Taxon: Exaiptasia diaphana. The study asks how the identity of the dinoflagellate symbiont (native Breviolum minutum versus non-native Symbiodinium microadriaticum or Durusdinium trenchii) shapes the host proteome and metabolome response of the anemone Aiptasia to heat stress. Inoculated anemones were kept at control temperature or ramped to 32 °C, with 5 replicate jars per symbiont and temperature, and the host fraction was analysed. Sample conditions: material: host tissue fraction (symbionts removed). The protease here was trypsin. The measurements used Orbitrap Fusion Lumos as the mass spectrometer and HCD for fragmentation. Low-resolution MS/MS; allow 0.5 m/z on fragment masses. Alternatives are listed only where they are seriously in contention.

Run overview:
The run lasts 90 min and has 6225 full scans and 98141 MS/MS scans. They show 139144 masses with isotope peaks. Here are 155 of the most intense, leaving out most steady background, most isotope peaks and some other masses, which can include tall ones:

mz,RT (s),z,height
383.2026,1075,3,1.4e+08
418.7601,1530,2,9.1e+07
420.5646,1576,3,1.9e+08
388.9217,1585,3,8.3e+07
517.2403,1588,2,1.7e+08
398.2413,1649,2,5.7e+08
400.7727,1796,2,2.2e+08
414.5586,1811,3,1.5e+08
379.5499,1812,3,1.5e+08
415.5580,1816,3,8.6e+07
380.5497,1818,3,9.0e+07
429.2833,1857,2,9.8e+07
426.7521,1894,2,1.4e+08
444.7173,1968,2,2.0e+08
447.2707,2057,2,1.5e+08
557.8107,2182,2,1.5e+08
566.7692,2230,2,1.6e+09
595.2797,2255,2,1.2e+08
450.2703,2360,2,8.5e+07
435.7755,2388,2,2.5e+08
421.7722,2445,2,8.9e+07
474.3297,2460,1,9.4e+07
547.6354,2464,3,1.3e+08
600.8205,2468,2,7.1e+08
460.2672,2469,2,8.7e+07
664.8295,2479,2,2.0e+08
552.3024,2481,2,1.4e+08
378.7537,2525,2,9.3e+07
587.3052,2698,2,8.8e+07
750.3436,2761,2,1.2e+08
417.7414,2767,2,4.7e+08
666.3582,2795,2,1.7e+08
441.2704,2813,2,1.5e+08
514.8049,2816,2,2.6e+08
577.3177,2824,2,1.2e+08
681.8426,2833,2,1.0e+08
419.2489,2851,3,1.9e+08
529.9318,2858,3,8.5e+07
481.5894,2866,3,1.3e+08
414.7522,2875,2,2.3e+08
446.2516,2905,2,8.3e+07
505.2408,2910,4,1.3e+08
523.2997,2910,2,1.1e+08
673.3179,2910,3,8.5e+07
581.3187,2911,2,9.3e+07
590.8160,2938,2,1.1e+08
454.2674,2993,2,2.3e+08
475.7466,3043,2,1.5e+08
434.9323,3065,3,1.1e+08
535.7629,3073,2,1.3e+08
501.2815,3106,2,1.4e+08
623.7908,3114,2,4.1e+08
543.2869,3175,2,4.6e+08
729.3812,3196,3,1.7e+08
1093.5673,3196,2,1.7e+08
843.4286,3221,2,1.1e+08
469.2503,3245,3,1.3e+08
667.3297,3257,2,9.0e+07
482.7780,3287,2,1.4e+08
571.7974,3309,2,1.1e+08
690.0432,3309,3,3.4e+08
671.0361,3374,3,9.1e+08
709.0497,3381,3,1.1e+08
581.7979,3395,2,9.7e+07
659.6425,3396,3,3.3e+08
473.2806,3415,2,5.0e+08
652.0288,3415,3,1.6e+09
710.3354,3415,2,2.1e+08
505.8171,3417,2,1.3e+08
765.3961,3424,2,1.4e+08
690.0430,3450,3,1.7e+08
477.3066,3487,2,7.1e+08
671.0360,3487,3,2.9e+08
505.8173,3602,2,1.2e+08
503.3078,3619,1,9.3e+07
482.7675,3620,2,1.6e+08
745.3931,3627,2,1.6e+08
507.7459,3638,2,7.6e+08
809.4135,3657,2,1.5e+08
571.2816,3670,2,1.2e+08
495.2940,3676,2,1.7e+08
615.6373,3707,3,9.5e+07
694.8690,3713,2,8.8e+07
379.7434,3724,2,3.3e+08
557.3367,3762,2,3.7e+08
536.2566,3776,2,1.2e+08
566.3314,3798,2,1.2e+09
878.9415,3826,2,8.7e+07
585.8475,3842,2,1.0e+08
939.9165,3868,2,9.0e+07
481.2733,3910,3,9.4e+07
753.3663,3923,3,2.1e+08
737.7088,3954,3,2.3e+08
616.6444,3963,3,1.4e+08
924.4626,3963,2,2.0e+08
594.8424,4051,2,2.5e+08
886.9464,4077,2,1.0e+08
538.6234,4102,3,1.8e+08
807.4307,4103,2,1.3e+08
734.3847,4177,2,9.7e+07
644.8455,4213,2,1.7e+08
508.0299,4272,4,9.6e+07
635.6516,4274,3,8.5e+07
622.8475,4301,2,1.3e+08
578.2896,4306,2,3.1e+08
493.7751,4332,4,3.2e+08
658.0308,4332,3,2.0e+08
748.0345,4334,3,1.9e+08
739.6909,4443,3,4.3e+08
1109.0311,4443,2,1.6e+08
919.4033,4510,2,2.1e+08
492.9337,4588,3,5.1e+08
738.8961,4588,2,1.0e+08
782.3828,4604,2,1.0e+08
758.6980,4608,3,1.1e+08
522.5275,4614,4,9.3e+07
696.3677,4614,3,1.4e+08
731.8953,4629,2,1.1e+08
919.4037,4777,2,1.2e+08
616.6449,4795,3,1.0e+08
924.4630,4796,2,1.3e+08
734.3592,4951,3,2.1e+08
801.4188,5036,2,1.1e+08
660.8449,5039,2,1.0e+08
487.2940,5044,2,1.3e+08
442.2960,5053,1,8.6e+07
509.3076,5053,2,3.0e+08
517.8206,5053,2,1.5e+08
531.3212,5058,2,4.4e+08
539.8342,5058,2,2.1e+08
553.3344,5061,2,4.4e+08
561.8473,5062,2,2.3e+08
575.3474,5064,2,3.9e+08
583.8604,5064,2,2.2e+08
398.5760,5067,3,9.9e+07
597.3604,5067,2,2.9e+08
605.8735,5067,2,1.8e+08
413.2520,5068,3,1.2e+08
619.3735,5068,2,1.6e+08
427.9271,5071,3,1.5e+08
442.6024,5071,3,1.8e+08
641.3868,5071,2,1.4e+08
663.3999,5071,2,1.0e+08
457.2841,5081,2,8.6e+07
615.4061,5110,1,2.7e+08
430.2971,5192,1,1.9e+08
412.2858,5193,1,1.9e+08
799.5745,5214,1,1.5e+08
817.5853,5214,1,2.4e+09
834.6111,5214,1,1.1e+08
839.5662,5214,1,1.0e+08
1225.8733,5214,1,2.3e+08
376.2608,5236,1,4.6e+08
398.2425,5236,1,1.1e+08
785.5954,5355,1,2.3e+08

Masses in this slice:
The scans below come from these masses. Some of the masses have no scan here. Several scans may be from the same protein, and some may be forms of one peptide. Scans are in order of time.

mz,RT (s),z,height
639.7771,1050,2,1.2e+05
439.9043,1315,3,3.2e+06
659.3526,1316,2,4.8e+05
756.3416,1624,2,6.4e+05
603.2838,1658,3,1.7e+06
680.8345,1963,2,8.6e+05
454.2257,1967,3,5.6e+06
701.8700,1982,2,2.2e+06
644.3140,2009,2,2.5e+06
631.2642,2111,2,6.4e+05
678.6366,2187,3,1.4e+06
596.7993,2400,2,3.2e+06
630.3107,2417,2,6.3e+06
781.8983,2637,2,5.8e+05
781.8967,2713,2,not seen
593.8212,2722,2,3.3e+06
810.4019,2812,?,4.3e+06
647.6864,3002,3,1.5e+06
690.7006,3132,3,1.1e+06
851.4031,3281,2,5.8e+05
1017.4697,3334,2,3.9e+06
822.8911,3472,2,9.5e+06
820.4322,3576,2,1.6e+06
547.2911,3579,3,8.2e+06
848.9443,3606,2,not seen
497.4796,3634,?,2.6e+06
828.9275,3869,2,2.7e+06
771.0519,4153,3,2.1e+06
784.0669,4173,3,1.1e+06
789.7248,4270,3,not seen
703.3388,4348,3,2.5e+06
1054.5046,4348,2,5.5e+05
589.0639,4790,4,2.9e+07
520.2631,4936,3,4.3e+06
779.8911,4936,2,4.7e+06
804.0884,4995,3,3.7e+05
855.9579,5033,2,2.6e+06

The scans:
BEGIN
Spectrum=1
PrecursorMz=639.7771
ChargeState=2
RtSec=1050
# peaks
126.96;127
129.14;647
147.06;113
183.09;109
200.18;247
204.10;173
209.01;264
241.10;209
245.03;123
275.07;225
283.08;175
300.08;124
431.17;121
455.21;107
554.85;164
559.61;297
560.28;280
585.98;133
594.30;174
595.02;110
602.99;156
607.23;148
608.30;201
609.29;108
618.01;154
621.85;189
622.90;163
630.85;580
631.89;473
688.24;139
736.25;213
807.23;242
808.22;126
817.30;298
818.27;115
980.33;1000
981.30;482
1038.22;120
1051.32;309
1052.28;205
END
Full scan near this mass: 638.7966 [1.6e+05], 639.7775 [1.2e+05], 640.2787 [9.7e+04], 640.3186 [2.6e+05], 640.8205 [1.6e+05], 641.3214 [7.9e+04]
ID: QVDEAEEESSR
Match confidence: probable
From: Uncharacterized protein (A0A913XA20)
Explained peaks:
- a2+, 200.18
- y2-NH3+, 245.03
- b4-NH3+, 455.21
- y5+, 607.23
- precursor-H2O++, 630.85
- y6+, 736.25
- y7+, 807.23
- y7+ 13C, 808.22
- y9+, 1051.32
- y9+ 13C, 1052.28

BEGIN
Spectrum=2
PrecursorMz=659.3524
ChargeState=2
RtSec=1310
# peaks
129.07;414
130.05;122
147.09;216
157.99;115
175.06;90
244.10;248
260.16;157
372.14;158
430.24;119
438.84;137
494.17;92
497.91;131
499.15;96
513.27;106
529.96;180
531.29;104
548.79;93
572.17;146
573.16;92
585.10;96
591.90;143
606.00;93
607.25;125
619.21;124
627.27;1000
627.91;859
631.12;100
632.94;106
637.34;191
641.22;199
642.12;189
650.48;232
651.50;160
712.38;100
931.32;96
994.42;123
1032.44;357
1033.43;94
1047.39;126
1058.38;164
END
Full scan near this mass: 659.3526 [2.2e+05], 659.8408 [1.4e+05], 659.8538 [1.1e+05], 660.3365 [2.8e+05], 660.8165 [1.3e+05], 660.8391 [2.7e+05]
ID: LRNDVNM[Oxidation]QALK
Match confidence: confident
From: Uncharacterized protein (A0A913XA20)
Explained peaks:
- y1-H2O+, 129.07
- y1+, 147.09
- y2+, 260.16
- b7++, 430.24
- b9++, 529.96
- precursor-H2O++, 650.48
- b6+, 712.38
- b9+, 1058.38

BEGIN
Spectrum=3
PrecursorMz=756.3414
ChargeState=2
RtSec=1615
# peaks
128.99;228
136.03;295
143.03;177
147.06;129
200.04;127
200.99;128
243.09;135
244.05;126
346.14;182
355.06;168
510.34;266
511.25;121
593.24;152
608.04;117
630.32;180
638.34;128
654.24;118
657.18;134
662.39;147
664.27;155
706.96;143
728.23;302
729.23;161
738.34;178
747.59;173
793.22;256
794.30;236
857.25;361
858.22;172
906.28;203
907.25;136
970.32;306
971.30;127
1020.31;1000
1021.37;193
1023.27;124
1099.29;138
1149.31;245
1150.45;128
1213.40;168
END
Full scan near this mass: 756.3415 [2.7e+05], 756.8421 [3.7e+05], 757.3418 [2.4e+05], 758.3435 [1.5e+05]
ID: VAQNELEAM[Oxidation]M[Oxidation]ESK
Match confidence: confident
From: Uncharacterized protein (A0A913XA20)
Explained peaks:
- y1-H2O+, 128.99
- a2+, 143.03
- y1+, 147.06
- y3-NH3+, 346.14
- y5+, 657.18
- y11-H2O++, 662.39
- y12++, 706.96
- y6+, 728.23
- y6+ 13C, 729.23
- precursor-H2O++, 747.59
- y7+, 857.25
- y7+ 13C, 858.22
- y8+, 970.32
- y8+ 13C, 971.30
- y9+, 1099.29
- b10+, 1149.31
- b10+ 13C, 1150.45
- y10+, 1213.40

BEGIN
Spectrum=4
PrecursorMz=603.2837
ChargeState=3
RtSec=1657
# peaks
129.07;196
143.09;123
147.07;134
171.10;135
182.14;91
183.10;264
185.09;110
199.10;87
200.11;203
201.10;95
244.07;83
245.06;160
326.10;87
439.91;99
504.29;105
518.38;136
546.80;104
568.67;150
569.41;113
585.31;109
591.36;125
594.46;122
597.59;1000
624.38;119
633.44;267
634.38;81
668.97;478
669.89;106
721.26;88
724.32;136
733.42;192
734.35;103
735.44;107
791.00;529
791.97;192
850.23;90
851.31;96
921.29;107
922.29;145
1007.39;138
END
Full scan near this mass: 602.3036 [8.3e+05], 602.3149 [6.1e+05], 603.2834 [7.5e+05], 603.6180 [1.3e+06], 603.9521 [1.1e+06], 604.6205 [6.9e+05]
ID: QVDEAEEESSRLNSSK
Match confidence: confident
From: Uncharacterized protein (A0A913XA20)
Explained peaks:
- y1-H2O+, 129.07
- y1+, 147.07
- a2+, 200.11
- b3-NH3+, 326.10
- y8++, 439.91
- y9++, 504.29
- y10++, 568.67
- precursor-H2O+++, 597.59
- y11-H2O++, 624.38
- y11++, 633.44
- y12++, 668.97
- y13++, 733.42
- b13-H2O++, 735.44
- y14++, 791.00
- y9+, 1007.39

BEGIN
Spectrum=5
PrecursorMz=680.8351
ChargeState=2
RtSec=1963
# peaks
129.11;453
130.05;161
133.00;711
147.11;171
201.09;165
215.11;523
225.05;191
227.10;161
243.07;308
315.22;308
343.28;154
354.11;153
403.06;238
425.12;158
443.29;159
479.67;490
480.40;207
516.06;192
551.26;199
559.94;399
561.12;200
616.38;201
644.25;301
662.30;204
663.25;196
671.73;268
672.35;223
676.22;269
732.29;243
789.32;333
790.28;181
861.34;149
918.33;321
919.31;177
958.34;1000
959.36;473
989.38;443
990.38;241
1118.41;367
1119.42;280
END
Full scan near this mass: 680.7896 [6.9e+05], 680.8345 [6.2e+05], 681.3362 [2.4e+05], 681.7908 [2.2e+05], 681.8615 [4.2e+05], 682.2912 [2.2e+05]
ID: ELEAELDEERK
Match confidence: confident
From: Uncharacterized protein (A0A913XA20)
Explained peaks:
- y1-H2O+, 129.11
- y1+, 147.11
- a2+, 215.11
- b2-H2O+, 225.05
- b2+, 243.07
- b3-H2O+, 354.11
- b4-H2O+, 425.12
- b4+, 443.29
- y9++, 559.94
- y10++, 616.38
- precursor-H2O++, 671.73
- y5+, 676.22
- y6+, 789.32
- y6+ 13C, 790.28
- y7+, 918.33
- y7+ 13C, 919.31
- y8+, 989.38
- y8+ 13C, 990.38
- y9+, 1118.41
- y9+ 13C, 1119.42

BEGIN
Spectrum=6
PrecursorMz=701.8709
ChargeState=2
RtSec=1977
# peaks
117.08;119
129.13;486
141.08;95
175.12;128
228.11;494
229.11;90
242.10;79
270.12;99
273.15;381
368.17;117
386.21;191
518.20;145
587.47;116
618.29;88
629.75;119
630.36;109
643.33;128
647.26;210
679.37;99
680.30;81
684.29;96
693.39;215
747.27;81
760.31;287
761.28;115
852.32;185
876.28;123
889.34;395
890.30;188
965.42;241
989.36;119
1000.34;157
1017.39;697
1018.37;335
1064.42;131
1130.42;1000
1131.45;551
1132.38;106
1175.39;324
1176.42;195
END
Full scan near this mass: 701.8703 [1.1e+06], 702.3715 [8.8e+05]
ID: [Carbamidomethyl]-SKLQELENQTR
Match confidence: possible
Next best: SK[Carbamidomethyl]LQELENQTR (unlikely)
Same sequence; the site is what is uncertain.
From: Uncharacterized protein (A0A913XA20), if the peptide is right
Explained peaks (best match):
- a1+, 117.08
- y1+, 175.12
- b2+, 273.15
- b3-H2O+, 368.17
- b3+, 386.21
- y4+, 518.20
- y10++, 629.75
- b5+, 643.33
- y5+, 647.26
- y6+, 760.31
- y6+ 13C, 761.28
- y7+, 889.34
- y7+ 13C, 890.30
- y8-NH3+, 1000.34
- y8+, 1017.39
- y8+ 13C, 1018.37
- y9+, 1130.42
- y9+ 13C, 1131.45

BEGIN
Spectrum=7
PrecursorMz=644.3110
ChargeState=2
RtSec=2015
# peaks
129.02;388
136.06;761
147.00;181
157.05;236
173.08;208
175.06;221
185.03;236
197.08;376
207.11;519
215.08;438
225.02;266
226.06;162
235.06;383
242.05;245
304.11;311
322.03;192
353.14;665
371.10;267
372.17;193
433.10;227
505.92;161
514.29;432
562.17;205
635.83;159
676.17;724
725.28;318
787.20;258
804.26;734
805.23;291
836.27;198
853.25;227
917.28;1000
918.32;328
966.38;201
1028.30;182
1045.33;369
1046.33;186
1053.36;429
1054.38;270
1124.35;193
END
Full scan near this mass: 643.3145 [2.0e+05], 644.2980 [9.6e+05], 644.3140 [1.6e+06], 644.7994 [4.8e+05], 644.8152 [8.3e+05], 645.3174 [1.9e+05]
ID: ELQLQNEEER
Match confidence: confident
From: Uncharacterized protein (A0A913XA20)
Explained peaks:
- y1-H2O+, 157.05
- y1+, 175.06
- a2+, 215.08
- b2-H2O+, 225.02
- y2+, 304.11
- b3-H2O+, 353.14
- b3+, 371.10
- y3+, 433.10
- y4+, 562.17
- y5+, 676.17
- y6-NH3+, 787.20
- y6+, 804.26
- y6+ 13C, 805.23
- y7+, 917.28
- y7+ 13C, 918.32
- b8-H2O+, 966.38
- y8-NH3+, 1028.30
- y8+, 1045.33
- y8+ 13C, 1046.33

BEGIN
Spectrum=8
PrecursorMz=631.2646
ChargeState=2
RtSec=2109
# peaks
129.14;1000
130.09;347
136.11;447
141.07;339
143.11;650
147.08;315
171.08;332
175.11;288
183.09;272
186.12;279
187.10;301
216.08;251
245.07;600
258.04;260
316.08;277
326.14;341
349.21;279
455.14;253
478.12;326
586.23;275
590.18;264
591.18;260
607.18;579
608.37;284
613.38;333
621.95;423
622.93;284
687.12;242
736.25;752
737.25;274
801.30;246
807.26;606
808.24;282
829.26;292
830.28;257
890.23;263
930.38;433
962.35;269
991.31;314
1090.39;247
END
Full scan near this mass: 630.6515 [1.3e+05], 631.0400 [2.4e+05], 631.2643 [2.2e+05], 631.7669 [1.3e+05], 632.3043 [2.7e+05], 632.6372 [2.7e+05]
Compared with scan 1, the neutral mass is about 17.03 Da lighter. The peaks in common include scan 1's y5+, y6+ and y7+.
ID: [Gln->pyro-Glu]-QVDEAEEESSR
Match confidence: confident
From: Uncharacterized protein (A0A913XA20)
Explained peaks:
- y1+, 175.11
- a2+, 183.09
- y2-NH3+, 245.07
- b3+, 326.14
- y3+, 349.21
- b4+, 455.14
- y4+, 478.12
- y5-NH3+, 590.18
- y5+, 607.18
- y5+ 13C, 608.37
- precursor-H2O++, 621.95
- y6+, 736.25
- y6+ 13C, 737.25
- y7+, 807.26
- y7+ 13C, 808.24

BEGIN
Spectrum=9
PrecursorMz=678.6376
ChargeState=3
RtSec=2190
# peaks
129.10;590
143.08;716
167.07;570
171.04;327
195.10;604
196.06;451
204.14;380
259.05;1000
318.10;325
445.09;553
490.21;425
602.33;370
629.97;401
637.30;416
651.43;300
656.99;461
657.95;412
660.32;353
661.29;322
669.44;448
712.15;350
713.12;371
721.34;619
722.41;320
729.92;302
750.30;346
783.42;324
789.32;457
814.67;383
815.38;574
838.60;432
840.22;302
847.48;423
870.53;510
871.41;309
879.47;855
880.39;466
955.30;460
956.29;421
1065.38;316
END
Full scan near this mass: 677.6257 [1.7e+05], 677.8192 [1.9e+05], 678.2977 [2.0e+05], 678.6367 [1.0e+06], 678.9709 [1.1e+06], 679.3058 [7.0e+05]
ID: EM[Oxidation]EGLQQHADELM[Oxidation]ATNGK
Match confidence: confident
From: Uncharacterized protein (A0A913XA20)
Explained peaks:
- y1-H2O+, 129.10
- y2+, 204.14
- y3+, 318.10
- y5+, 490.21
- y6+, 637.30
- y13++, 729.92
- y7+, 750.30
- y15++ or b7-NH3+, 815.38
- y8+, 879.47
- y8+ 13C, 880.39
- y10+, 1065.38

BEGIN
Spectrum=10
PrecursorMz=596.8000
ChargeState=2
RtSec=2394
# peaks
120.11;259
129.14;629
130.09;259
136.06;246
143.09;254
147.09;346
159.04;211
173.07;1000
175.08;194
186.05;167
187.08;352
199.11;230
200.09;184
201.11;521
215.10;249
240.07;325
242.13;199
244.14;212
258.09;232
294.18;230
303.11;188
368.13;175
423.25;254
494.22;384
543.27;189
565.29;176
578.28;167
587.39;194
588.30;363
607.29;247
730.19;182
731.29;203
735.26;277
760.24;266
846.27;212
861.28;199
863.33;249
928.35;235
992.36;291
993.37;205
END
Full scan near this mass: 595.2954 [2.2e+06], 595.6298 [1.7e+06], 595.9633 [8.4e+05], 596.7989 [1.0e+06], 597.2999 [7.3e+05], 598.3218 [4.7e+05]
ID: SLEQQLAEM[Oxidation]K
Match confidence: confident
From: Uncharacterized protein (A0A913XA20)
Explained peaks:
- y1-H2O+, 129.14
- y1+, 147.09
- a2+, 173.07
- b2+, 201.11
- y2+, 294.18
- y6++, 368.13
- y3+, 423.25
- y4+, 494.22
- y5+, 607.29
- y6+, 735.26
- y7+, 863.33
- y8+, 992.36
- y8+ 13C, 993.37

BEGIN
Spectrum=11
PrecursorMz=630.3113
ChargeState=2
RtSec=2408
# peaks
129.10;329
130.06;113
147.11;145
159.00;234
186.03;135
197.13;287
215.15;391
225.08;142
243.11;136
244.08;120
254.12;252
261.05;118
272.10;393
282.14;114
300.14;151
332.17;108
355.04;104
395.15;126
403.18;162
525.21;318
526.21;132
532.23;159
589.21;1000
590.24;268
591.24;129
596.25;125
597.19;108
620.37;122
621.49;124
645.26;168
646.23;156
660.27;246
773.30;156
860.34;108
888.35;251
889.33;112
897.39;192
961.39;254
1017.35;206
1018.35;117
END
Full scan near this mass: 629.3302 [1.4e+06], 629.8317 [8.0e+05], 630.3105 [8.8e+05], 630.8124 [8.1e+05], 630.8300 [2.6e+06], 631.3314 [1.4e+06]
ID: ELEDQLEAANK
Match confidence: confident
From: Uncharacterized protein (A0A913XA20)
Explained peaks:
- y1-H2O+, 129.10
- y1+, 147.11
- a2+, 215.15
- b2-H2O+, 225.08
- b2+, 243.11
- y2+, 261.05
- y3+, 332.17
- y4+, 403.18
- y5+, 532.23
- precursor-H2O++, 621.49
- y6+, 645.26
- y7+, 773.30
- y8+, 888.35
- y8+ 13C, 889.33
- y9+, 1017.35
- y9+ 13C, 1018.35

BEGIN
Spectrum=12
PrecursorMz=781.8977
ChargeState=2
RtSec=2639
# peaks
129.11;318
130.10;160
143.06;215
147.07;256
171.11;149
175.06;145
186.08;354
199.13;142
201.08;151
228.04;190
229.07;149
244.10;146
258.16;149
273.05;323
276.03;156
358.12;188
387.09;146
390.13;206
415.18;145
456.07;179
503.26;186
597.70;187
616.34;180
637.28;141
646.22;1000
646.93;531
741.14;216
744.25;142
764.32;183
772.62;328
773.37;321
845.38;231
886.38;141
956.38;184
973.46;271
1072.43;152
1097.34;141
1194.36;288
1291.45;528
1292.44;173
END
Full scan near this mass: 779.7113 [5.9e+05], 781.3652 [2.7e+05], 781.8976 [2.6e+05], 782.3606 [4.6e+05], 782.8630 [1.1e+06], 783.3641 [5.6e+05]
ID: QM[Oxidation]QSVQTQLLD[Carbamidomethyl]AK
Match confidence: likely
From: Uncharacterized protein (A0A913XA20), if the peptide is right
Explained peaks:
- y1-H2O+, 129.11
- y1+, 147.07
- y2-NH3+, 201.08
- b2-H2O+, 258.16
- b2+, 276.03
- b3-NH3+, 387.09
- y3+, 390.13
- y4+, 503.26
- y5+, 616.34
- y6+, 744.25
- precursor-H2O++, 772.62
- y7+, 845.38
- y8-NH3+, 956.38
- y8+, 973.46
- y9+, 1072.43

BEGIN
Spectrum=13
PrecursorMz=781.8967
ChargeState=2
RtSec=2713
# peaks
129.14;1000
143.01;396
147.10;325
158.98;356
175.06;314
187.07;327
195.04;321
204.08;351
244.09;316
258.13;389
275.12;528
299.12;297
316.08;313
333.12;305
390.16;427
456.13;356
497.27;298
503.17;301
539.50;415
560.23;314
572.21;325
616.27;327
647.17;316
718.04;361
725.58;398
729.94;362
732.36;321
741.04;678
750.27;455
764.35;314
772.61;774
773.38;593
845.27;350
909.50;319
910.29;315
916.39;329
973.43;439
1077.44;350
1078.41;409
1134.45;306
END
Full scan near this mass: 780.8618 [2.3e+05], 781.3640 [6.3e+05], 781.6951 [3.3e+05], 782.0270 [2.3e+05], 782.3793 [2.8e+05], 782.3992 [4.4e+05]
ID: QM[Oxidation]QSVQTQLLDAK[Carbamidomethyl]
Match confidence: possible
From: Uncharacterized protein (A0A913XA20), if the peptide is right
Explained peaks:
- y1+, 204.08
- y2+, 275.12
- y3+, 390.16
- y4+, 503.17
- b5-H2O+, 572.21
- y5+, 616.27
- precursor-H2O++, 772.61
- y7+, 845.27
- y8+, 973.43

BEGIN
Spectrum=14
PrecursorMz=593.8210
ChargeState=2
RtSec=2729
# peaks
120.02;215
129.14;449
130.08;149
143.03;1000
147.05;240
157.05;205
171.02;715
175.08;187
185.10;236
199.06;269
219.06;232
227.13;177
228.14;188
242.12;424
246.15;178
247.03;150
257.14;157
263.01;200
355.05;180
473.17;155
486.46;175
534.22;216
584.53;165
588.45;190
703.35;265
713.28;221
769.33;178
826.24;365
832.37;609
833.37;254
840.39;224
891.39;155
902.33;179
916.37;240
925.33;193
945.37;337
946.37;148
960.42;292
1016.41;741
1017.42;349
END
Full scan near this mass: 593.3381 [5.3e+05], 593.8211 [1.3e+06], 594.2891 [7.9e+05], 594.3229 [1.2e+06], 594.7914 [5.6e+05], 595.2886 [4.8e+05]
ID: AVALEDAD[Carbamidomethyl]VVK
Match confidence: likely
Next best: AVALED[Carbamidomethyl]ADVVK (unlikely)
Same sequence; the site is what is uncertain.
From: Uncharacterized protein (A0A913XA20), if the peptide is right
Explained peaks (best match):
- y1-H2O+, 129.14
- a2+, 143.03
- y1+, 147.05
- b2+, 171.02
- y2-H2O+, 228.14
- b3+, 242.12
- y2+, 246.15
- b4+, 355.05
- y8++, 473.17
- y6+, 703.35
- y7+, 832.37
- y7+ 13C, 833.37
- y8+, 945.37
- y8+ 13C, 946.37
- y9+, 1016.41
- y9+ 13C, 1017.42

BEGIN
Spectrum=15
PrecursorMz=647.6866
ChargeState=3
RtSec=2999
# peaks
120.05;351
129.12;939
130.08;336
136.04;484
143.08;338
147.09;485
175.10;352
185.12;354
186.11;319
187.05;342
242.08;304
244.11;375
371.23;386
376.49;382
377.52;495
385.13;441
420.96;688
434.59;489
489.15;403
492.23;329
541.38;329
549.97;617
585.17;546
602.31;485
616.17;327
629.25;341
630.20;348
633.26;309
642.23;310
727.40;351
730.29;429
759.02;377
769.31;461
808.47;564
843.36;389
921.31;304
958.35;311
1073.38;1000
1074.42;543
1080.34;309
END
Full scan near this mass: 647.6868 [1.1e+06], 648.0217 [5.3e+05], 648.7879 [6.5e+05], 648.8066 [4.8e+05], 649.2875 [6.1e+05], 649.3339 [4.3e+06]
ID: KRLQNEVDDLQLNLDK
Match confidence: confident
From: Uncharacterized protein (A0A913XA20)
Explained peaks:
- b2++, 143.08
- y1+, 147.09
- b6++, 385.13
- y4+, 489.15
- b8++, 492.23
- b9++, 549.97
- y5+, 602.31
- y6+, 730.29
- b6+, 769.31
- y7+, 843.36
- y8+, 958.35
- y9+, 1073.38
- y9+ 13C, 1074.42

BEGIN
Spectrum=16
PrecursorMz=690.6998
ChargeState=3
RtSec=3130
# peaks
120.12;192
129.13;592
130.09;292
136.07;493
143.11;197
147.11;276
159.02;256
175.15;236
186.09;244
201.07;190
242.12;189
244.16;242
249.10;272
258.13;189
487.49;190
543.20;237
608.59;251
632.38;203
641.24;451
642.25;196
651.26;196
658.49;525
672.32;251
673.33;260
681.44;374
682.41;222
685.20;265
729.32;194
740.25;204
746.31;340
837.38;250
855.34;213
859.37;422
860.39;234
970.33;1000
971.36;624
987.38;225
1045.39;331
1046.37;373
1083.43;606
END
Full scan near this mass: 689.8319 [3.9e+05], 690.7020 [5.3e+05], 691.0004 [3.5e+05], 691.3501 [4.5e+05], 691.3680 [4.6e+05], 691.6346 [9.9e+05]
ID: RLQNEVDDLQLNLDKEK
Match confidence: confident
From: Uncharacterized protein (A0A913XA20)
Explained peaks:
- a1+ or y1-H2O+, 129.13
- b2++, 136.07
- y1+, 147.11
- a2+, 242.12
- y2-H2O+, 258.13
- y10++, 608.59
- y5+, 632.38
- b5+, 641.24
- b5+ 13C, 642.25
- y6-NH3+, 729.32
- b6+, 740.25
- y6+, 746.31
- b7-H2O+ or y14++, 837.38
- b7+, 855.34
- y7+, 859.37
- y7+ 13C, 860.39
- b8+, 970.33
- b8+ 13C, 971.36
- y8+, 987.38
- b9+, 1083.43

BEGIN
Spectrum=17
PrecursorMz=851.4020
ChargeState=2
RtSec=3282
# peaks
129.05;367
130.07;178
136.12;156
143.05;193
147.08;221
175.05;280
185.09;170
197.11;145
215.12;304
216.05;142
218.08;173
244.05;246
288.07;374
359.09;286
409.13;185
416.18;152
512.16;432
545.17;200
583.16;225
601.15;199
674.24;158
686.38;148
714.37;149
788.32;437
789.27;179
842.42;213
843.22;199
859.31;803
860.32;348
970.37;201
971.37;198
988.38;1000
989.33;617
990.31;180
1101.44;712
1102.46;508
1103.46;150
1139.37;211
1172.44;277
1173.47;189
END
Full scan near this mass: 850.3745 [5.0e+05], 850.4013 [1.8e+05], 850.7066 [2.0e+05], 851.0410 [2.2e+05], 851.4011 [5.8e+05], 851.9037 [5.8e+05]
ID: ELD[Carbamidomethyl]DALEANEELQR
Match confidence: unlikely
Next best: ELDD[Carbamidomethyl]ALEANEELQR (unlikely); E[Carbamidomethyl]LDDALEANEELQR (unlikely); [Carbamidomethyl]-ELDDALEANEELQR (unlikely)
Same sequence; the site is what is uncertain.
From: Uncharacterized protein (A0A913XA20), if the peptide is right
Explained peaks (best match):
- y1+, 175.05
- a2+, 215.12
- y3+, 416.18
- b4-H2O+, 512.16
- y4+, 545.17
- b5-H2O+, 583.16
- b5+, 601.15
- y5+, 674.24
- b6+, 714.37
- y6+, 788.32
- y6+ 13C, 789.27
- precursor-H2O++, 842.42
- y7+, 859.31
- y7+ 13C, 860.32
- y8-H2O+, 970.37
- y8+, 988.38
- y8+ 13C, 989.33
- y9+, 1101.44
- y9+ 13C, 1102.46
- b10-H2O+, 1139.37
- y10+, 1172.44
- y10+ 13C, 1173.47

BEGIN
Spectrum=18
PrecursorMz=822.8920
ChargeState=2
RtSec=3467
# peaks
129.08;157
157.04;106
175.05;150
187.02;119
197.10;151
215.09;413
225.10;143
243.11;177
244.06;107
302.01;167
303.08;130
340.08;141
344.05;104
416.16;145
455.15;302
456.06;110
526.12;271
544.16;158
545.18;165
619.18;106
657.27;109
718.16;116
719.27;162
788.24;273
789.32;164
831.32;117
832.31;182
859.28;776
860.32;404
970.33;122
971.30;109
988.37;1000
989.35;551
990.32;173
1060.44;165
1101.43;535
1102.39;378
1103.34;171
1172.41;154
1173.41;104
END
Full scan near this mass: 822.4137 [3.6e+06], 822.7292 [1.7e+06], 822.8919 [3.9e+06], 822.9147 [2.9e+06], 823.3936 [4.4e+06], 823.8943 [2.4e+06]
ID: ELDDALEANEELQR
Match confidence: confident
From: Uncharacterized protein (A0A913XA20)
Explained peaks:
- y1-H2O+, 157.04
- y1+, 175.05
- a2+, 215.09
- b2-H2O+, 225.10
- b2+, 243.11
- y2+, 303.08
- b3-H2O+, 340.08
- y3+, 416.16
- b4-H2O+, 455.15
- b4-H2O+ 13C, 456.06
- b5-H2O+, 526.12
- b5+, 544.16
- y4+, 545.18
- b6+ or y5-NH3+, 657.27
- y6+, 788.24
- y6+ 13C, 789.32
- y7+, 859.28
- y7+ 13C, 860.32
- y8-H2O+, 970.33
- y8+, 988.37
- y8+ 13C, 989.35
- y9+, 1101.43
- y9+ 13C, 1102.39
- y10+, 1172.41
- y10+ 13C, 1173.41

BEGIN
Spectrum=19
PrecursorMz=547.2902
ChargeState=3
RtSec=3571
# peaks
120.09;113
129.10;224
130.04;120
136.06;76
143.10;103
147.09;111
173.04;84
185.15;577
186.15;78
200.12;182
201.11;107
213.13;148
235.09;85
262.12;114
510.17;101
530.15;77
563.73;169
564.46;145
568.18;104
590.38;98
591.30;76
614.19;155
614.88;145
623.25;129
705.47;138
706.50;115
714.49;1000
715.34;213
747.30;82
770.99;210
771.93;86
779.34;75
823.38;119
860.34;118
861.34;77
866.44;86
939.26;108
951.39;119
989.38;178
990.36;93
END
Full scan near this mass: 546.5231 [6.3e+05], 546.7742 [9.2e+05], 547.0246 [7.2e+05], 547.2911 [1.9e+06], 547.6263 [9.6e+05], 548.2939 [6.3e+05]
ID: VISLTHELEEVQDK
Match confidence: confident
From: Uncharacterized protein (A0A913XA20)
Explained peaks:
- y1-H2O+, 129.10
- y1+, 147.09
- a2+, 185.15
- b2+, 213.13
- y2+, 262.12
- y9++, 563.73
- y10++, 614.19
- y12-H2O++, 705.47
- y12++, 714.49
- y6+, 747.30
- y13++, 770.99
- y7+, 860.34
- y7+ 13C, 861.34
- y8+, 989.38
- y8+ 13C, 990.36

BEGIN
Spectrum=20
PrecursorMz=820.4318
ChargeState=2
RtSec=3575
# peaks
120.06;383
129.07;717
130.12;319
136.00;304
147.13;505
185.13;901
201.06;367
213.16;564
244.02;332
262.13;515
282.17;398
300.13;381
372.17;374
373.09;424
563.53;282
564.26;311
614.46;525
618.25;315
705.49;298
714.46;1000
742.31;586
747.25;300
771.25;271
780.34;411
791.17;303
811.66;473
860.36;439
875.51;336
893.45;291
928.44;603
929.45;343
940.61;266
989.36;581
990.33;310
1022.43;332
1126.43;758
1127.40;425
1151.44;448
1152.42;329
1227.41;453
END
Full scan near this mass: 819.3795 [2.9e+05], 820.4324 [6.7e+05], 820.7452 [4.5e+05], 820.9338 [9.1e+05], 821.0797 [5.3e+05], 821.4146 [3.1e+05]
Same neutral mass as scan 19, in a different charge state and at about the same time. Recurring here: that scan's y2+, y6+, y7+, y8+, y9++, y10++, y12++ and y13++.
ID: VISLTHELEEVQDK
Match confidence: confident
From: Uncharacterized protein (A0A913XA20)
Explained peaks:
- y1-H2O+, 129.07
- y1+, 147.13
- a2+, 185.13
- b2+, 213.16
- y2+, 262.13
- b3-H2O+, 282.17
- b3+, 300.13
- y9++, 563.53
- y10++, 614.46
- y5+, 618.25
- y12-H2O++, 705.49
- y12++, 714.46
- y6+, 747.25
- y13++, 771.25
- b7+, 780.34
- precursor-H2O++, 811.66
- y7+, 860.36
- b8+, 893.45
- y8+, 989.36
- y8+ 13C, 990.33
- b9+, 1022.43
- y9+, 1126.43
- y9+ 13C, 1127.40
- b10+, 1151.44
- b10+ 13C, 1152.42
- y10+, 1227.41

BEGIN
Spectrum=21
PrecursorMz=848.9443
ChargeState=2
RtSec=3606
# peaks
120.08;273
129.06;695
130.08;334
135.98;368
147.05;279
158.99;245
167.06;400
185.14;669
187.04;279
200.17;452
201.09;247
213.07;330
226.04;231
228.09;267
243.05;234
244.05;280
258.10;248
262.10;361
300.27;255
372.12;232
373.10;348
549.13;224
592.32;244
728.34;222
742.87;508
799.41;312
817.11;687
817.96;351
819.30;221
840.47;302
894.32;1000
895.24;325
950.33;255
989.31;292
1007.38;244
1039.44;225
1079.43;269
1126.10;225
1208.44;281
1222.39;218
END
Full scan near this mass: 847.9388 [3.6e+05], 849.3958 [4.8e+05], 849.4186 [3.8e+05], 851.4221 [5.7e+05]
Compared with scan 20, the neutral mass is about 57.03 Da heavier. Shared peaks include that scan's b2+, b3+, y1+, y2+ and y8+. Shifted by that mass, divided by the ion's charge: scan 20's b8+ to 950.33, b9+ to 1079.43, b10+ to 1208.44, y9++ to 592.32, y12++ to 742.87.
ID: VISLTH[Carbamidomethyl]ELEEVQDK
Match confidence: likely
From: Uncharacterized protein (A0A913XA20), if the peptide is right
Explained peaks:
- y1-H2O+, 129.06
- y1+, 147.05
- a2+, 185.14
- b2+, 213.07
- y2-H2O+, 244.05
- y2+, 262.10
- b3+, 300.27
- y3-H2O+, 372.12
- y9++, 592.32
- y12++, 742.87
- y13++, 799.41
- b7-H2O+, 819.30
- b8+, 950.33
- y8+, 989.31
- b9+, 1079.43
- b10+, 1208.44

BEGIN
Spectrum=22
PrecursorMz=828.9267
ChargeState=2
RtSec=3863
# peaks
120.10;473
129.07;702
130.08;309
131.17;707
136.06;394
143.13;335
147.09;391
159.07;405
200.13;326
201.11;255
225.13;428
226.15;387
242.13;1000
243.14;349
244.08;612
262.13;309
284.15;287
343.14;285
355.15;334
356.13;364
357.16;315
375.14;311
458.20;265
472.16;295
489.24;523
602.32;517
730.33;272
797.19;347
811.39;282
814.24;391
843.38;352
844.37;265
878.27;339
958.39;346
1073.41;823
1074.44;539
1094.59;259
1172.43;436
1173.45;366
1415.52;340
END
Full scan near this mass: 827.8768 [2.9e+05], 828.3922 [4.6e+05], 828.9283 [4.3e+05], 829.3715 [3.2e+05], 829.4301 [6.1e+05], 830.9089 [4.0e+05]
Compared with scan 15, the neutral mass is about 284.20 Da lighter. Recurring here: that scan's y1+, y4+, y5+, y6+, y7+, y8+ and y9+.
ID: LQNEVDDLQLNLDK
Match confidence: confident
From: Uncharacterized protein (A0A913XA20)
Explained peaks:
- y1-H2O+, 129.07
- y1+, 147.09
- b2+, 242.13
- y2+, 262.13
- b3+, 356.13
- y3+, 375.14
- y4-NH3+, 472.16
- y4+, 489.24
- y5+, 602.32
- y6+, 730.33
- b7+, 814.24
- y7+, 843.38
- y8+, 958.39
- y9+, 1073.41
- y9+ 13C, 1074.44
- y10+, 1172.43
- y10+ 13C, 1173.45
- y12+, 1415.52

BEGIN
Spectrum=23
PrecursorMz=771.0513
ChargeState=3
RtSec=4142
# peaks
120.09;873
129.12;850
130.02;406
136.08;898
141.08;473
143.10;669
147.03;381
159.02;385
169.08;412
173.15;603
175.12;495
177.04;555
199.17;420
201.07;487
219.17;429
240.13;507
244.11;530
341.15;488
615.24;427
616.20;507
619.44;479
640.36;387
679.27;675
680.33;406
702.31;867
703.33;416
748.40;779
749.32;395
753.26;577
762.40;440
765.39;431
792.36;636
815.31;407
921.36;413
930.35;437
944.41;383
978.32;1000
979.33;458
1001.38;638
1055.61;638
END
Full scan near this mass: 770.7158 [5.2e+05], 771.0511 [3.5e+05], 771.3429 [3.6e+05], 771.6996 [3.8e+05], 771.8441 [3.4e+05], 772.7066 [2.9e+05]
ID: TVEHERDELQEELSALAGQR with an M+1 precursor
Match confidence: probable
From: Uncharacterized protein (A0A913XA20)
Explained peaks:
- a2+, 173.15
- y1+, 175.12
- b2+, 201.07
- y6+, 615.24
- b10++, 619.44
- y7+, 702.31
- y7+ 13C, 703.33
- b12++, 748.40
- y8+, 815.31
- y9+, 944.41
- y18++, 1055.61

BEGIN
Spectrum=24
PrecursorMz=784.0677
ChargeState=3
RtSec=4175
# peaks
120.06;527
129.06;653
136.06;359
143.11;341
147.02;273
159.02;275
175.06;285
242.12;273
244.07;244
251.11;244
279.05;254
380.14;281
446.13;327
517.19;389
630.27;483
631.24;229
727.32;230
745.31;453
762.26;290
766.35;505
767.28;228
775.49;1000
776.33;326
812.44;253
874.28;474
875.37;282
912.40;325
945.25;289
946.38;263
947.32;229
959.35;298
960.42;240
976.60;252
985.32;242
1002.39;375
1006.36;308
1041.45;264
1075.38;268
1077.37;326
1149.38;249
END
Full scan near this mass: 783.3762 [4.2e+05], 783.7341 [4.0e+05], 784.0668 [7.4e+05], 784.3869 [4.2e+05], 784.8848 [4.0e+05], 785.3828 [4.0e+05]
ID: LKQLEAEFLQM[Oxidation]QEDLAAAER with an M+1 precursor
Match confidence: confident
From: Uncharacterized protein (A0A913XA20)
Explained peaks:
- imm. F, 120.06
- y1+, 175.06
- b2+, 242.12
- y4+, 446.13
- y5+, 517.19
- y6+, 630.27
- y6+ 13C, 631.24
- y7-H2O+, 727.32
- y7+, 745.31
- b7+, 812.44
- y8+, 874.28
- y8+ 13C, 875.37
- b8+, 959.35
- y9-NH3+, 985.32
- y9+, 1002.39
- y10+, 1149.38

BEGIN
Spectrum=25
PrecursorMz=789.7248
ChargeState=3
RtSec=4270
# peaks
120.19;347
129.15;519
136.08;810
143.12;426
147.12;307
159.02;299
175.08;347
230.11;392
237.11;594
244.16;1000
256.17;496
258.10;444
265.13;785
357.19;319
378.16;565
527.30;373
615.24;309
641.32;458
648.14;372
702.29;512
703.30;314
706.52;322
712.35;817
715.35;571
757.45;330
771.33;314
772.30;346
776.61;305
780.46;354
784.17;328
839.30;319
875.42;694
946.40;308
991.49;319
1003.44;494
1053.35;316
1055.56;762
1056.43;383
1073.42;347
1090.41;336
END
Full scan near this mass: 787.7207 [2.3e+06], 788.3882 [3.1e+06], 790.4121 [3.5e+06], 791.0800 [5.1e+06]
ID: [Carbamidomethyl]-TVEHERDELQEELSALAGQR
Match confidence: likely
From: Uncharacterized protein (A0A913XA20), if the peptide is right
Explained peaks:
- b1+, 159.02
- y1+, 175.08
- a2+, 230.11
- b2+, 258.10
- y6+, 615.24
- b10++, 648.14
- y7+, 702.29
- b11++, 712.35
- b12++, 776.61
- y17++, 991.49
- b8+, 1053.35
- y18++, 1055.56
- y10+, 1073.42

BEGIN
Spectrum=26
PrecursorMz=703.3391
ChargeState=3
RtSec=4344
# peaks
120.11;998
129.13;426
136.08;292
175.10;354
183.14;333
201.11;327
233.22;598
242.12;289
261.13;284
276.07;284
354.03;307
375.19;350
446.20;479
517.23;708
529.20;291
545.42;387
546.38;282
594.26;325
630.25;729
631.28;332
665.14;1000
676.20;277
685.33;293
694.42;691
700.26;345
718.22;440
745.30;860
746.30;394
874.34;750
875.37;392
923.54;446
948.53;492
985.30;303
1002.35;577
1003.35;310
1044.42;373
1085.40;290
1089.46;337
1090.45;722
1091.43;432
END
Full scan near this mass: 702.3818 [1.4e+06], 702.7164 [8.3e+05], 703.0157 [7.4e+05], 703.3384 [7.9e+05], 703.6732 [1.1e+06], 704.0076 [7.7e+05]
ID: QLEAEFLQM[Oxidation]QEDLAAAER
Match confidence: confident
From: Uncharacterized protein (A0A913XA20)
Explained peaks:
- imm. F, 120.11
- y1+, 175.10
- b2+, 242.12
- y3+, 375.19
- y4+, 446.20
- y5+, 517.23
- y6+, 630.25
- y6+ 13C, 631.28
- b6-H2O+, 700.26
- b6+, 718.22
- y7+, 745.30
- y7+ 13C, 746.30
- y8+, 874.34
- y8+ 13C, 875.37
- y9+, 1002.35
- y9+ 13C, 1003.35

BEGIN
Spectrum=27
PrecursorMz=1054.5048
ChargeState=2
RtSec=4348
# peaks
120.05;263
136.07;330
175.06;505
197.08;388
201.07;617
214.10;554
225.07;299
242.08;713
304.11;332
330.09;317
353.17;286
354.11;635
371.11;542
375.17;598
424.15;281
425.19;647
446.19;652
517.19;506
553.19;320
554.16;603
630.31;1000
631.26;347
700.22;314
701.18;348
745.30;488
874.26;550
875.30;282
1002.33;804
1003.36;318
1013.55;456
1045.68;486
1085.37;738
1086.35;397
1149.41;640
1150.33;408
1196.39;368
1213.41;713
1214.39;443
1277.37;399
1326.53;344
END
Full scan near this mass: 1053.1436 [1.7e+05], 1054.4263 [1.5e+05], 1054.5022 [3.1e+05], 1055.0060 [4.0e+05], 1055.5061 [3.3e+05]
Same neutral mass as scan 26, at another charge and at about the same time. Shared peaks include that scan's y1+, y3+, y4+, y5+, y6+, y7+, y8+ and y9+.
ID: QLEAEFLQM[Oxidation]QEDLAAAER
Match confidence: confident
From: Uncharacterized protein (A0A913XA20)
Explained peaks:
- imm. F, 120.05
- y1+, 175.06
- a2+, 214.10
- b2-NH3+, 225.07
- b2+, 242.08
- y2+, 304.11
- b3-H2O+, 353.17
- b3-NH3+, 354.11
- b3+, 371.11
- y3+, 375.17
- b4-H2O+, 424.15
- y4+, 446.19
- y5+, 517.19
- b5-H2O+, 553.19
- b5-NH3+, 554.16
- y6+, 630.31
- y6+ 13C, 631.26
- b6-H2O+, 700.22
- y7+, 745.30
- y8+, 874.26
- y8+ 13C, 875.30
- y9+, 1002.33
- y9+ 13C, 1003.36
- precursor-H2O++, 1045.68
- y10+, 1149.41
- y10+ 13C, 1150.33
- y11+, 1277.37

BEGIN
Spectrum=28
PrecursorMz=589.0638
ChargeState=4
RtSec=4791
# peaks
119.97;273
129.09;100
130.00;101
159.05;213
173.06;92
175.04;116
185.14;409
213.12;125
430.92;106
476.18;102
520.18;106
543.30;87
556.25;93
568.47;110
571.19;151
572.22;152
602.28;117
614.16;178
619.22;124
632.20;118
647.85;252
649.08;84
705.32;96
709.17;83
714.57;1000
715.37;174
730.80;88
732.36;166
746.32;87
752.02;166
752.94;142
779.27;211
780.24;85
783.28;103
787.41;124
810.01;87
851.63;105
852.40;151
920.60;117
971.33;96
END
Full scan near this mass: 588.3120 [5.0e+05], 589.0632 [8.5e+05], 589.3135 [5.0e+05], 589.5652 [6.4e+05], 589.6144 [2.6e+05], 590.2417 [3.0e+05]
ID: VISLTHELEEVQDKLVESER
Match confidence: confident
From: Uncharacterized protein (A0A913XA20)
Explained peaks:
- y1+, 175.04
- a2+, 185.14
- b2+, 213.12
- y7++, 430.92
- y4+, 520.18
- y14+++, 568.47
- y10++ or y5-NH3+, 602.28
- y15+++, 614.16
- y5+, 619.22
- y16+++, 647.85
- y18+++, 714.57
- y12++, 730.80
- y6+, 732.36
- y19+++, 752.02
- y13++, 787.41
- y14++, 852.40
- y15++, 920.60

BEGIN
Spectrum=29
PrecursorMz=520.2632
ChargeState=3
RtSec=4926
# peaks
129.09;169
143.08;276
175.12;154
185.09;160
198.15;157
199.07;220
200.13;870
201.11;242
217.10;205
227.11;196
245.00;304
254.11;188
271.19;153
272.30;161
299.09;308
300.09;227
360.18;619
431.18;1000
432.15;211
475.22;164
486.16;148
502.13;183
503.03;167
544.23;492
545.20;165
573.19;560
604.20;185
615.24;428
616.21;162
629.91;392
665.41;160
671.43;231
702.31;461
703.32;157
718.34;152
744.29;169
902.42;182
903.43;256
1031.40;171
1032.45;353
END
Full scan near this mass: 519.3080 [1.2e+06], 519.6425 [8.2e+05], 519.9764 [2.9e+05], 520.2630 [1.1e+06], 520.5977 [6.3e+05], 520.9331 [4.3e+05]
ID: DELQEELSALAGQR
Match confidence: confident
From: Uncharacterized protein (A0A913XA20)
Explained peaks:
- y1+, 175.12
- a2+, 217.10
- b2+, 245.00
- y3+, 360.18
- y4+, 431.18
- y4+ 13C, 432.15
- b4+, 486.16
- y5+, 544.23
- y5+ 13C, 545.20
- b5+ or y6+, 615.24
- y7+, 702.31
- y7+ 13C, 703.32
- b6+, 744.29

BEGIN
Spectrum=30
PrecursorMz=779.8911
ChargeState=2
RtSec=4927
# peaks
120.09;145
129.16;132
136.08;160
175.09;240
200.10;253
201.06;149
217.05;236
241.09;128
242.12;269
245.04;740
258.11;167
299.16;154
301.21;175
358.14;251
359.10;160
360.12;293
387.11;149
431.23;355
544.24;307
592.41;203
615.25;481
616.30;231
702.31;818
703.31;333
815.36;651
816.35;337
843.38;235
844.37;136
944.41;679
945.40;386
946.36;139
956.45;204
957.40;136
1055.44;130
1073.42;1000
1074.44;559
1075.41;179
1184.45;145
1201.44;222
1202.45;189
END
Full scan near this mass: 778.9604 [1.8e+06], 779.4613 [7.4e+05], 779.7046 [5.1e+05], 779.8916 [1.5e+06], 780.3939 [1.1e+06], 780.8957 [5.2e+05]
Same neutral mass as scan 29, in a different charge state and at about the same time. Recurring here: scan 29's b2+, y1+, y3+, y4+, y5+ and y7+.
ID: DELQEELSALAGQR
Match confidence: confident
From: Uncharacterized protein (A0A913XA20)
Explained peaks:
- y1+, 175.09
- a2+, 217.05
- b2+, 245.04
- b3+, 358.14
- y3+, 360.12
- y4+, 431.23
- y5+, 544.24
- y11-H2O++, 592.41
- y6+, 615.25
- y6+ 13C, 616.30
- y7+, 702.31
- y7+ 13C, 703.31
- y8+, 815.36
- y8+ 13C, 816.35
- y9+, 944.41
- y9+ 13C, 945.40
- y10-H2O+, 1055.44
- y10+, 1073.42
- y10+ 13C, 1074.44
- y11-NH3+, 1184.45
- y11+, 1201.44
- y11+ 13C, 1202.45

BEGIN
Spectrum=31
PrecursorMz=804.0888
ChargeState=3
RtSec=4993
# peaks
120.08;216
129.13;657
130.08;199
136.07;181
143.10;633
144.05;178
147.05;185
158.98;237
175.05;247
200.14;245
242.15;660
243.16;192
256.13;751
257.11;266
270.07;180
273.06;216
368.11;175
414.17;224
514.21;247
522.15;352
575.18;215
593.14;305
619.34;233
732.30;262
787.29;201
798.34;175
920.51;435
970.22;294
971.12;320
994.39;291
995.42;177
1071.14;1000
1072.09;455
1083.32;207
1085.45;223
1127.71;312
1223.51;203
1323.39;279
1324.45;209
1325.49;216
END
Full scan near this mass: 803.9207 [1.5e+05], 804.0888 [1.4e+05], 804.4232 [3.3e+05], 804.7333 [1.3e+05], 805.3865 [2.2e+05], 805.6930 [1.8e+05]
ID: [Carbamidomethyl]-VISLTHELEEVQDKLVESER
Match confidence: unlikely
From: Uncharacterized protein (A0A913XA20), if the peptide is right
Explained peaks:
- a1+, 129.13
- y1+, 175.05
- a2+, 242.15
- b2+, 270.07
- y5+, 619.34
- y6+, 732.30
- y13++, 787.29
- precursor-H2O+++, 798.34
- y15++, 920.51
- y16++, 971.12
- y18++, 1071.14
- y9-H2O+, 1085.45
- y19++, 1127.71

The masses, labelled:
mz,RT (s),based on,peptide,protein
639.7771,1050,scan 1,QVDEAEEESSR,Uncharacterized protein (A0A913XA20)
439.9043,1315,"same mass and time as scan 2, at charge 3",LRNDVNM[Oxidation]QALK,Uncharacterized protein (A0A913XA20)
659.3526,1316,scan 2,LRNDVNM[Oxidation]QALK,Uncharacterized protein (A0A913XA20)
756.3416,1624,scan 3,VAQNELEAM[Oxidation]M[Oxidation]ESK,Uncharacterized protein (A0A913XA20)
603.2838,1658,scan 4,QVDEAEEESSRLNSSK,Uncharacterized protein (A0A913XA20)
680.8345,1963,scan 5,ELEAELDEERK,Uncharacterized protein (A0A913XA20)
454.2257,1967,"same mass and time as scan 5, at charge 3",ELEAELDEERK,Uncharacterized protein (A0A913XA20)
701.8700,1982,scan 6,[Carbamidomethyl]-SKLQELENQTR (uncertain),"Uncharacterized protein (A0A913XA20), if the peptide is right"
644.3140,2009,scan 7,ELQLQNEEER,Uncharacterized protein (A0A913XA20)
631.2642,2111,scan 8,[Gln->pyro-Glu]-QVDEAEEESSR,Uncharacterized protein (A0A913XA20)
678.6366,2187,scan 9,EM[Oxidation]EGLQQHADELM[Oxidation]ATNGK,Uncharacterized protein (A0A913XA20)
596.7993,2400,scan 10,SLEQQLAEM[Oxidation]K,Uncharacterized protein (A0A913XA20)
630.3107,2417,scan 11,ELEDQLEAANK,Uncharacterized protein (A0A913XA20)
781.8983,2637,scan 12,QM[Oxidation]QSVQTQLLD[Carbamidomethyl]AK (uncertain),"Uncharacterized protein (A0A913XA20), if the peptide is right"
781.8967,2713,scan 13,QM[Oxidation]QSVQTQLLDAK[Carbamidomethyl] (uncertain),"Uncharacterized protein (A0A913XA20), if the peptide is right"
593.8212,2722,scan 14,AVALEDAD[Carbamidomethyl]VVK (uncertain),"Uncharacterized protein (A0A913XA20), if the peptide is right"
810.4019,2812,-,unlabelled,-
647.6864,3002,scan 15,KRLQNEVDDLQLNLDK,Uncharacterized protein (A0A913XA20)
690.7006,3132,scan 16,RLQNEVDDLQLNLDKEK,Uncharacterized protein (A0A913XA20)
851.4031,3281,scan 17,ELD[Carbamidomethyl]DALEANEELQR (only a guess),"Uncharacterized protein (A0A913XA20), if the peptide is right"
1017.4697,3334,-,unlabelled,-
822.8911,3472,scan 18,ELDDALEANEELQR,Uncharacterized protein (A0A913XA20)
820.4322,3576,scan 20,VISLTHELEEVQDK,Uncharacterized protein (A0A913XA20)
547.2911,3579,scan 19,VISLTHELEEVQDK,Uncharacterized protein (A0A913XA20)
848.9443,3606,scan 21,VISLTH[Carbamidomethyl]ELEEVQDK (uncertain),"Uncharacterized protein (A0A913XA20), if the peptide is right"
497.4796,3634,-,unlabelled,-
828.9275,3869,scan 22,LQNEVDDLQLNLDK,Uncharacterized protein (A0A913XA20)
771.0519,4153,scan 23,TVEHERDELQEELSALAGQR with an M+1 precursor,Uncharacterized protein (A0A913XA20)
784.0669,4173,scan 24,LKQLEAEFLQM[Oxidation]QEDLAAAER with an M+1 precursor,Uncharacterized protein (A0A913XA20)
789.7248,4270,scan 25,[Carbamidomethyl]-TVEHERDELQEELSALAGQR (uncertain),"Uncharacterized protein (A0A913XA20), if the peptide is right"
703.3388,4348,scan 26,QLEAEFLQM[Oxidation]QEDLAAAER,Uncharacterized protein (A0A913XA20)
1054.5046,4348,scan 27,QLEAEFLQM[Oxidation]QEDLAAAER,Uncharacterized protein (A0A913XA20)
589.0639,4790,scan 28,VISLTHELEEVQDKLVESER,Uncharacterized protein (A0A913XA20)
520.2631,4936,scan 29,DELQEELSALAGQR,Uncharacterized protein (A0A913XA20)
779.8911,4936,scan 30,DELQEELSALAGQR,Uncharacterized protein (A0A913XA20)
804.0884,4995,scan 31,[Carbamidomethyl]-VISLTHELEEVQDKLVESER (only a guess),"Uncharacterized protein (A0A913XA20), if the peptide is right"
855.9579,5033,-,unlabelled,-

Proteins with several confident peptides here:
- Scans 1, 2, 3, 4, 5, 7, 8, 9, 10, 11, 15, 16, 18, 19, 20, 22, 23, 24, 26, 27, 28, 29 and 30: 19 peptides of Uncharacterized protein (A0A913XA20). These scans cover residues 1396-1413, 1419-1436, 1481-1500, 1504-1516, 1532-1541, 1559-1569, 1596-1606, 1624-1634, 1678-1697, 1701-1720, 1849-1858, 1881-1896 and 1902-1915 of its 1966 residues. Scans 6, 12, 13, 14, 17, 21, 25 and 31 may belong here too.